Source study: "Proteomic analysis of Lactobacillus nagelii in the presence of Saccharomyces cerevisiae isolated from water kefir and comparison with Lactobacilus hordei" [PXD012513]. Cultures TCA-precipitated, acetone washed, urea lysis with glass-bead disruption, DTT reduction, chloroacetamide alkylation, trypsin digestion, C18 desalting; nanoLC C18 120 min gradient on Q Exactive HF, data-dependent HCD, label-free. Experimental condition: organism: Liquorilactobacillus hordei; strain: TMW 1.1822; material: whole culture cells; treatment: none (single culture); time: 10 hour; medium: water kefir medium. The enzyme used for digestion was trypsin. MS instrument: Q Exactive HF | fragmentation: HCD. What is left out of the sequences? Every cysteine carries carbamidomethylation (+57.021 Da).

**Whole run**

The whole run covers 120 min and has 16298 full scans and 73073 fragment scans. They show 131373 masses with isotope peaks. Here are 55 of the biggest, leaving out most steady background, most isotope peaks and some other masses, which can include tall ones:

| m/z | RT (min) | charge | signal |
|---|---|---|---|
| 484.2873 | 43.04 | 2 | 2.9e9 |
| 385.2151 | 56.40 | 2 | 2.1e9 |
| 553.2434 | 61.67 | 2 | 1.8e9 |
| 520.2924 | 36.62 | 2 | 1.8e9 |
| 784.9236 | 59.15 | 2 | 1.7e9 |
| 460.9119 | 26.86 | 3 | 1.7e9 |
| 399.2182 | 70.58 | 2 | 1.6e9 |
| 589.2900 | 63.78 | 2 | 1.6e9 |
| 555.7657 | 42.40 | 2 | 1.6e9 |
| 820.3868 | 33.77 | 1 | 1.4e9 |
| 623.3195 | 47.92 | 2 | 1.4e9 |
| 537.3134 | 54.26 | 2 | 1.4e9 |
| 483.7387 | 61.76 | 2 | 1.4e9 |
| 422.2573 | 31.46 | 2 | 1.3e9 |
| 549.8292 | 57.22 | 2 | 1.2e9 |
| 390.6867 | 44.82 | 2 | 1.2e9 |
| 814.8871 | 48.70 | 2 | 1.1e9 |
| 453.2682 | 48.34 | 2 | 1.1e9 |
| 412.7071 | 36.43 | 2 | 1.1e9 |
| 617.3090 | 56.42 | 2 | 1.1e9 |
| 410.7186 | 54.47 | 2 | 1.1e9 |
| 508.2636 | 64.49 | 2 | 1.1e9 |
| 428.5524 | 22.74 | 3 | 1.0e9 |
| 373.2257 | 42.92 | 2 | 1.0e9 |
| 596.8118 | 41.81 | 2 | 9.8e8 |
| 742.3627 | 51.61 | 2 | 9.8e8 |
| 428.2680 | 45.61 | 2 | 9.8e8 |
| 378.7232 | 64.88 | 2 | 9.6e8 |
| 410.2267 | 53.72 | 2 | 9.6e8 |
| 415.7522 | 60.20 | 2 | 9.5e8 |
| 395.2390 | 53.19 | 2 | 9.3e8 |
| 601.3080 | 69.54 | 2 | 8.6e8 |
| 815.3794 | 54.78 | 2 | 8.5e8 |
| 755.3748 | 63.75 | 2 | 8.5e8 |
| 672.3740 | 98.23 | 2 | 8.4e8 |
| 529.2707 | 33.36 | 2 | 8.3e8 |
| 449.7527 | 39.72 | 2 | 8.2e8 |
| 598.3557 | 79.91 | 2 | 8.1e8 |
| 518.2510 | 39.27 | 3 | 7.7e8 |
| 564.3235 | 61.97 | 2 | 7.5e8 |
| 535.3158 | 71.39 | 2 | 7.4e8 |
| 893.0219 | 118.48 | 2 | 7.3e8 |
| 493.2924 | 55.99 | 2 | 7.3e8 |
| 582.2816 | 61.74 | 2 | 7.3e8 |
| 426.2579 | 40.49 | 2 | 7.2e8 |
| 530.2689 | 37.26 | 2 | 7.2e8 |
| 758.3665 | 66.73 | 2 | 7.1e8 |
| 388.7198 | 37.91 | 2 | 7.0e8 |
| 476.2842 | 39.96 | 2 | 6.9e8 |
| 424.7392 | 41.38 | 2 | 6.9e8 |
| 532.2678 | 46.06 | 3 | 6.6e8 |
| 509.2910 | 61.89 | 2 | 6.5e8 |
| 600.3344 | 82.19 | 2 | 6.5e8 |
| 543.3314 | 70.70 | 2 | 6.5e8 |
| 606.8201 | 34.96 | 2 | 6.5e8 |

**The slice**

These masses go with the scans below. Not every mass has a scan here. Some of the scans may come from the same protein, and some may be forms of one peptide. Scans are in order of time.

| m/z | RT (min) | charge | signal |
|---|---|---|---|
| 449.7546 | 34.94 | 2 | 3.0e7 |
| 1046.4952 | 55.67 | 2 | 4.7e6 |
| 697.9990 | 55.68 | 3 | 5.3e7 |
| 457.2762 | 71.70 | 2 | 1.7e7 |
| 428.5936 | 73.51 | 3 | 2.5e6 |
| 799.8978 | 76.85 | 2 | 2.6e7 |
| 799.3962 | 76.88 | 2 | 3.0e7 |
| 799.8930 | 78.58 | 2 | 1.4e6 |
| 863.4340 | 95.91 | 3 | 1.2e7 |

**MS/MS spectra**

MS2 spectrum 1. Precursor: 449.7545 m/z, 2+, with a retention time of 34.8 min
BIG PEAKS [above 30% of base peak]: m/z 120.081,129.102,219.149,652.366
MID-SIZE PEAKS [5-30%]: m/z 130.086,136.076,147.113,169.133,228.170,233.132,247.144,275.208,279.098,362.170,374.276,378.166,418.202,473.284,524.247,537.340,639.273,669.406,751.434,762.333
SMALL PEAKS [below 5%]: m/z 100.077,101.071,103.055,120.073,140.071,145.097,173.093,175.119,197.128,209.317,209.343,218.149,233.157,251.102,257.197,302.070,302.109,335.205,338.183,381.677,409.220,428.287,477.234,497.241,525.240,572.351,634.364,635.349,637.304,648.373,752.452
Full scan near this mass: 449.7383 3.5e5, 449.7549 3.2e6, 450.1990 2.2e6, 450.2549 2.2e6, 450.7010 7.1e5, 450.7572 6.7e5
Interpretation: FVDYVKK
Conf.: almost certain, 99%
From: Peptidase T (pepT, A0A3Q8CYM1, Liquorilactobacillus hordei)
Fragment matches:
F immonium 120.081
y1-H2O 129.102
y1-NH3 130.086
Y immonium 136.076
y1 147.113
a2 219.149
int(VK) 228.170
b2 247.144
int(DY-CO) 251.102
y2-H2O 257.197
y2 275.208
int(DY) 279.098
b3 362.170
y3 374.276
int(VDY) 378.166
int(VDYV) 477.234
a4 497.241
b4 525.240
y4 537.340
y5 652.366
y6 751.434

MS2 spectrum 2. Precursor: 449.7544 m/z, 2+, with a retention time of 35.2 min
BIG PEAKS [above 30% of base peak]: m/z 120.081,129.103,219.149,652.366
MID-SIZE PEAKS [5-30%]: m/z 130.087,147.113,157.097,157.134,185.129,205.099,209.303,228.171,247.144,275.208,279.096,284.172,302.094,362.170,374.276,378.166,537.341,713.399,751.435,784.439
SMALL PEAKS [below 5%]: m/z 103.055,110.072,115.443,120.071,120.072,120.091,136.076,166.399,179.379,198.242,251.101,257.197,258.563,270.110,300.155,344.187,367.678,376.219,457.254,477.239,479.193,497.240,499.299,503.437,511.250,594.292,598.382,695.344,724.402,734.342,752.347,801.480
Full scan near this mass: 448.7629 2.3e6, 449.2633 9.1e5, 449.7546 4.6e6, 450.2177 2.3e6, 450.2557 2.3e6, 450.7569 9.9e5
The same precursor as scan 1 and at about the same time. Shared peaks include scan 1's b2, b3, y1, y2, y3, y4, y5 and y6.
Interpretation: FVDYVKK
Conf.: almost certain, 99%
From: Peptidase T (pepT, A0A3Q8CYM1, Liquorilactobacillus hordei)
Fragment matches:
F immonium 120.081
y1-H2O 129.103
y1-NH3 130.087
Y immonium 136.076
y1 147.113
a2 219.149
int(VK) 228.171
b2 247.144
int(DY-CO) 251.101
y2-H2O 257.197
y2 275.208
int(DY) 279.096
b3 362.170
y3 374.276
y6²⁺ 376.219
int(VDY) 378.166
y4 537.341
y5 652.366
y6 751.435

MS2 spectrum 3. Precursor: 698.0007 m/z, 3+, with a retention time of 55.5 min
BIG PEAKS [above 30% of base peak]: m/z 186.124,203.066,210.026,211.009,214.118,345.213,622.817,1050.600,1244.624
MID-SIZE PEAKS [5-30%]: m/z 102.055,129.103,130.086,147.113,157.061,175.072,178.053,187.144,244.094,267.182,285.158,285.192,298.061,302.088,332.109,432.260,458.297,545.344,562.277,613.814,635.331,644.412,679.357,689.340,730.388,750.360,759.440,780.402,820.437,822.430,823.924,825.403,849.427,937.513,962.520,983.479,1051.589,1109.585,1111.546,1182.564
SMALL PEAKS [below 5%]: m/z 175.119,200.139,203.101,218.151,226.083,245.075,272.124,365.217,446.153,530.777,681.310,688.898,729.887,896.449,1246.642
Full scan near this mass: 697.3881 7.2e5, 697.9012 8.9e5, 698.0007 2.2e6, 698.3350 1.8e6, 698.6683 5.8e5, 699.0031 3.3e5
Interpretation: SDENSTTIPSTHTQVEFAK
Conf.: almost certain, 99%
From: Peptidase T (pepT, A0A3Q8CYM1, Liquorilactobacillus hordei)
Fragment matches:
E immonium 102.055
y1-H2O 129.103
y1-NH3 130.086
y1 147.113
a2 175.072
y2-H2O 200.139
b2 203.066
y2 218.151
b3 332.109
y3 365.217
b4 446.153
y9²⁺ 530.777
y11-H2O²⁺ 613.814
y11²⁺ 622.817
y12²⁺ 679.357
y13²⁺ 729.887
y13²⁺ 13C 730.388
y14²⁺ 780.402
y7 822.430
y15²⁺ 823.924
y11 1244.624

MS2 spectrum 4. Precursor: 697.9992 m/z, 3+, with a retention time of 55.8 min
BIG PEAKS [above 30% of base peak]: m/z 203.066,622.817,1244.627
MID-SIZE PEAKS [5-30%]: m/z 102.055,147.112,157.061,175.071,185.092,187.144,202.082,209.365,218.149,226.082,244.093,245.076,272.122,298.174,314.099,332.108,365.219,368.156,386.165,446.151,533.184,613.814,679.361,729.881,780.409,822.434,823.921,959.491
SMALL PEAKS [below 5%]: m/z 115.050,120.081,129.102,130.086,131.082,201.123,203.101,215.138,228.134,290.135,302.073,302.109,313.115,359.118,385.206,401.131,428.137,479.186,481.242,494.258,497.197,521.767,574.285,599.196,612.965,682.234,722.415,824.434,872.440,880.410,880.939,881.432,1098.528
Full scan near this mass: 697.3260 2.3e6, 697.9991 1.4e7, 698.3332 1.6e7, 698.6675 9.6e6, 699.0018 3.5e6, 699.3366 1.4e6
Same precursor as scan 3 and at about the same time. Shared peaks include scan 3's y3, y7, y11, y11²⁺, y12²⁺, y13²⁺, y14²⁺ and y15²⁺.
Interpretation: SDENSTTIPSTHTQVEFAK
Conf.: almost certain, 99%
From: Peptidase T (pepT, A0A3Q8CYM1, Liquorilactobacillus hordei)
Fragment matches:
E immonium 102.055
F immonium 120.081
y1-H2O 129.102
y1-NH3 130.086
y1 147.112
a2 175.071
int(PS) 185.092
int(TI-CO) 187.144
y2-NH3 201.123
int(NS) 202.082
b2 203.066
int(TT) 203.101
int(TI) 215.138
y2 218.149
int(EN-H2O) 226.082
int(QV) 228.134
int(EN) 244.093
int(DE) 245.076
int(STT-H2O) 272.122
int(STT) 290.135
int(IPS) 298.174
b3-H2O 314.099
b3 332.108
int(DEN) 359.118
y3 365.219
b4-H2O 428.137
b4 446.151
y4 494.258
y9-H2O²⁺ 521.767
b5 533.184
y10²⁺ 574.285
y11-H2O²⁺ 613.814
y11²⁺ 622.817
y12²⁺ 679.361
y13²⁺ 729.881
y14²⁺ 780.409
y7 822.434
y15²⁺ 823.921
y16-NH3²⁺ 872.440
y16²⁺ 880.939
y8 959.491
y11 1244.627

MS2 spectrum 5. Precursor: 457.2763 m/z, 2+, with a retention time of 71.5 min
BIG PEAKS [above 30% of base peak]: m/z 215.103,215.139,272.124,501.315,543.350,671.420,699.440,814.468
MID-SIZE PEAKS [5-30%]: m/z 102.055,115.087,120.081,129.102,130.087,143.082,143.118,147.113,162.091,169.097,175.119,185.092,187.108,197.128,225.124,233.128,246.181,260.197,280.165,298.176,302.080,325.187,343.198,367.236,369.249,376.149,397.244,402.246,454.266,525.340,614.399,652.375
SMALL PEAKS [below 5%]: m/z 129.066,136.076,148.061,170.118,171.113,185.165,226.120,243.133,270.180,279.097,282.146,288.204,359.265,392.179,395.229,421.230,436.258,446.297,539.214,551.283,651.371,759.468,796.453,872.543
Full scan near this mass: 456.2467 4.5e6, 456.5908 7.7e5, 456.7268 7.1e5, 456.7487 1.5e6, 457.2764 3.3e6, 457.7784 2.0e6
Interpretation: EIGLVNIR
Conf.: almost certain, 99%
From: Peptidase T (pepT, A0A3Q8CYM1, Liquorilactobacillus hordei)
Fragment matches:
a1 102.055
y1 175.119
a2 215.139
b2-H2O 225.124
b2 243.133
int(GLV) 270.180
b3-H2O 282.146
y2 288.204
b4-H2O 395.229
y3 402.246
y4 501.315
y5 614.399
y6 671.420

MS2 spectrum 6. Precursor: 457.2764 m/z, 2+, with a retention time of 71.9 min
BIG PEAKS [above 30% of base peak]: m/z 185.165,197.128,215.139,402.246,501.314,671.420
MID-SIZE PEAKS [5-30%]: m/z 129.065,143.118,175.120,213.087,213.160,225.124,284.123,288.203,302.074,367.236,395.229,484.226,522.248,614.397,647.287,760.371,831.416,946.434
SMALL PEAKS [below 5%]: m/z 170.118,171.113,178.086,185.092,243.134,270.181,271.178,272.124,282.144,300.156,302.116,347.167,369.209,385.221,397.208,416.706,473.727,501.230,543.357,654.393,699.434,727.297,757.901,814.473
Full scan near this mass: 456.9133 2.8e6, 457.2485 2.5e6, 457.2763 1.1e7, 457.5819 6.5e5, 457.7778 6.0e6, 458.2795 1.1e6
Same precursor as scan 5 and at about the same time. Recurring here: that scan's b2, y1, y2, y3, y4, y5 and y6.
Interpretation: EIGLVNIR
Conf.: almost certain, 99%
From: Peptidase T (pepT, A0A3Q8CYM1, Liquorilactobacillus hordei)
Fragment matches:
int(IG-CO) 143.118
int(IG) 171.113
y1 175.120
a2 215.139
b2-H2O 225.124
b2 243.134
int(GLV) 270.181
y2-NH3 271.178
b3-H2O 282.144
y2 288.203
b3 300.156
y3-NH3 385.221
b4-H2O 395.229
y3 402.246
y4 501.314
y5 614.397
y6-NH3 654.393
y6 671.420
Probable second peptide in the scan: VILPDALYHGDR, 3+, precursor 456.91. Ions: b2 213.160, y3 347.167, y4 484.226, y5 647.287, y6 760.371, y7 831.416, y8 946.434

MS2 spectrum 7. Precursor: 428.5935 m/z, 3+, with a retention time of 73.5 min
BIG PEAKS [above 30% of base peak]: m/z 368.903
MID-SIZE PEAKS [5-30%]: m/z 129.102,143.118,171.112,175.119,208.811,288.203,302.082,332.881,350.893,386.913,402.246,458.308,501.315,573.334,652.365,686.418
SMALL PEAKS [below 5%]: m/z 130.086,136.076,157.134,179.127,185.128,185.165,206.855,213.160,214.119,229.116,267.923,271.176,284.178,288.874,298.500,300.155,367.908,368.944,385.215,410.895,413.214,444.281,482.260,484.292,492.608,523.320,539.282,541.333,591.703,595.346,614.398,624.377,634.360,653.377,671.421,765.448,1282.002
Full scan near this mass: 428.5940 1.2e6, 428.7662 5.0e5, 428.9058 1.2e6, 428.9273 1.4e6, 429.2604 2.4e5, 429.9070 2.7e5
Relative to scan 6, this peptide measures about 370.22 Da heavier. The peaks in common include scan 6's y1, y2, y3, y4, y5 and y6.
Interpretation: ELKEIGLVNIR
Conf.: almost certain, 99%
From: Peptidase T (pepT, A0A3Q8CYM1, Liquorilactobacillus hordei)
Fragment matches:
y1 175.119
y2-NH3 271.176
y2 288.203
int(EIG) 300.155
y3-NH3 385.215
y3 402.246
b4-H2O 482.260
y4-NH3 484.292
y4 501.315
b5-H2O 595.346
y5 614.398
b6-H2O 652.365
y6 671.421
b7-H2O 765.448

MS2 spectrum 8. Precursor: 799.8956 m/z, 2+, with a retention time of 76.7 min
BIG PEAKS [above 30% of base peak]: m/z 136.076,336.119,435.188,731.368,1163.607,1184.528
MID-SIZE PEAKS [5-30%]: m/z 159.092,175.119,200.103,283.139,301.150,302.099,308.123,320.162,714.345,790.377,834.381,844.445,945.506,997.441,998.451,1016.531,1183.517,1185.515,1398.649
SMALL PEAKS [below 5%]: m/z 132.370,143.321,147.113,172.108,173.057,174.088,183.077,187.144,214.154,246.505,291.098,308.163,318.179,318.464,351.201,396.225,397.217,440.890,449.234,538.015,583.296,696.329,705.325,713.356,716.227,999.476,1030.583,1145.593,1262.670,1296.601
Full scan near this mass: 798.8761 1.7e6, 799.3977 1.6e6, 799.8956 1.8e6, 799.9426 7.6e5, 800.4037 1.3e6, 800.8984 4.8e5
Interpretation: DGYVFATLPANTSNK selected as M+1
Conf.: almost certain, 99%
From: Peptidase T (pepT, A0A3Q8CYM1, Liquorilactobacillus hordei)
Fragment matches:
Y immonium 136.076
y1 147.113
b2 173.057
int(PAN) 283.139
a3 308.123
int(VFA) 318.179
int(GYV) 320.162
b3 336.119
int(LPAN) 396.225
b4 435.188
y4 449.234
y7-H2O 713.356
y7-NH3 714.345
y7 731.368
parent-H2O²⁺ 790.377
y8 844.445
y9 945.506
y10 1016.531
y11-H2O 1145.593
y11 1163.607
y12 1262.670

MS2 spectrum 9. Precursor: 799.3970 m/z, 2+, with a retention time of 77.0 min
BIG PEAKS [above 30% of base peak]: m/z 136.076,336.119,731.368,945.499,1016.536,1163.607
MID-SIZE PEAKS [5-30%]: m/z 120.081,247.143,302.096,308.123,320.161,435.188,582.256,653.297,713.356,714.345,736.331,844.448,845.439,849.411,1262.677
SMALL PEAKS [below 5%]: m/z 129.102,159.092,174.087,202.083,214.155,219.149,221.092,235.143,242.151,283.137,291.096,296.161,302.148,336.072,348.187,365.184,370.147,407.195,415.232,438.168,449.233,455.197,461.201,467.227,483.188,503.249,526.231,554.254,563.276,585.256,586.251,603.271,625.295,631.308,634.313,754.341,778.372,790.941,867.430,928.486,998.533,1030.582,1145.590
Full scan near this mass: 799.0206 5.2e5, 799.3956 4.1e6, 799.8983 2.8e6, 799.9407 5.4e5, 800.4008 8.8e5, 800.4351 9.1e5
Interpretation: DGYVFATLPANTSNK
Conf.: almost certain, 99%
From: Peptidase T (pepT, A0A3Q8CYM1, Liquorilactobacillus hordei)
Fragment matches:
F immonium 120.081
y1-H2O 129.102
Y immonium 136.076
int(SN-CO) 174.087
int(SN) 202.083
int(VF-CO) 219.149
int(GY) 221.092
int(VF) 247.143
a3 308.123
int(GYV) 320.161
b3 336.119
y3 348.187
a4 407.195
b4 435.188
y4 449.233
int(GYVF) 467.227
y5 563.276
b5 582.256
a6 625.295
y6 634.313
b6 653.297
y7-H2O 713.356
y7-NH3 714.345
y7 731.368
b7-H2O 736.331
b7 754.341
y8 844.448
b8-H2O 849.411
b8 867.430
y9 945.499
y10-H2O 998.533
y10 1016.536
y11-H2O 1145.590
y11 1163.607
y12 1262.677

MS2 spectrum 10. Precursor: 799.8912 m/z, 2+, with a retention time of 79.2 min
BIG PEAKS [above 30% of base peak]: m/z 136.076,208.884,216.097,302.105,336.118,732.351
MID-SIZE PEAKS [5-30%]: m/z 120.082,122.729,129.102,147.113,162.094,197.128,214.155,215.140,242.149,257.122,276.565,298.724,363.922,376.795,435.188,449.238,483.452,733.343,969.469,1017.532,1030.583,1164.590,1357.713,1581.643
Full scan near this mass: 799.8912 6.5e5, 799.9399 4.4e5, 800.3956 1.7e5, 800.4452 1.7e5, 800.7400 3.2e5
Against scan 9, the neutral mass is about 0.99 Da heavier. Shared peaks include that scan's b3, b4 and y4. Moved by the same mass: that scan's y7 to 732.351, y10 to 1017.532, y11 to 1164.590.
Interpretation: DGYVFATLPAN(deam)TSNK
Conf.: highly likely, 85%
From: Peptidase T (pepT, A0A3Q8CYM1, Liquorilactobacillus hordei)
Fragment matches:
F immonium 120.082
y1-H2O 129.102
Y immonium 136.076
y1 147.113
b3 336.118
b4 435.188
y4 449.238
y7 732.351
y10 1017.532
y11 1164.590

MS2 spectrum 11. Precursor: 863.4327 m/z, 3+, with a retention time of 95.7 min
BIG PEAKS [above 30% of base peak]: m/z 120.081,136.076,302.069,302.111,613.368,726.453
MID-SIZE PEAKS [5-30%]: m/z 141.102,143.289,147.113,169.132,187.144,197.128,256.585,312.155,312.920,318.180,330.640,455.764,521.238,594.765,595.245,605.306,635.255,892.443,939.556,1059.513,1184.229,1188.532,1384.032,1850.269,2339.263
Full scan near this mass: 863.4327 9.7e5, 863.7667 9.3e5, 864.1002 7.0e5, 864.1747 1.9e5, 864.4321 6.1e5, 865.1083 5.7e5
Interpretation: LGFIAHM(ox)DTADFNAENVLPQLQK
Conf.: highly likely, 90%
From: Peptidase T (pepT, A0A3Q8CYM1, Liquorilactobacillus hordei)
Fragment matches:
F immonium 120.081
y1 147.113
b3 318.180
b11²⁺ 594.765
y5 613.368
y6 726.453
y8 939.556
b11 1188.532

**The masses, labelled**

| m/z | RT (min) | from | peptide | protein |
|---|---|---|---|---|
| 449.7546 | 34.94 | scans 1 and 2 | FVDYVKK | pepT |
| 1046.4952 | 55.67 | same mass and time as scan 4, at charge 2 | SDENSTTIPSTHTQVEFAK | pepT |
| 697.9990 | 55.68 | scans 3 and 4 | SDENSTTIPSTHTQVEFAK | pepT |
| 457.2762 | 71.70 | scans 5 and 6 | EIGLVNIR | pepT |
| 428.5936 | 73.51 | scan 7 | ELKEIGLVNIR | pepT |
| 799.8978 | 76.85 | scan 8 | DGYVFATLPANTSNK selected as M+1 | pepT |
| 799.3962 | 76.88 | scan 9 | DGYVFATLPANTSNK | pepT |
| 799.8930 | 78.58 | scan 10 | DGYVFATLPAN(deam)TSNK | pepT |
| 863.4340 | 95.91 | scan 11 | LGFIAHM(ox)DTADFNAENVLPQLQK | pepT |

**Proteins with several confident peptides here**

- Scans 1, 2, 3, 4, 5, 6, 7, 8, 9, 10 and 11: 6 peptides of Peptidase T (pepT, A0A3Q8CYM1, Liquorilactobacillus hordei). These scans cover residues 11-17, 21-39, 44-54, 59-73 and 78-100 of its 415 residues.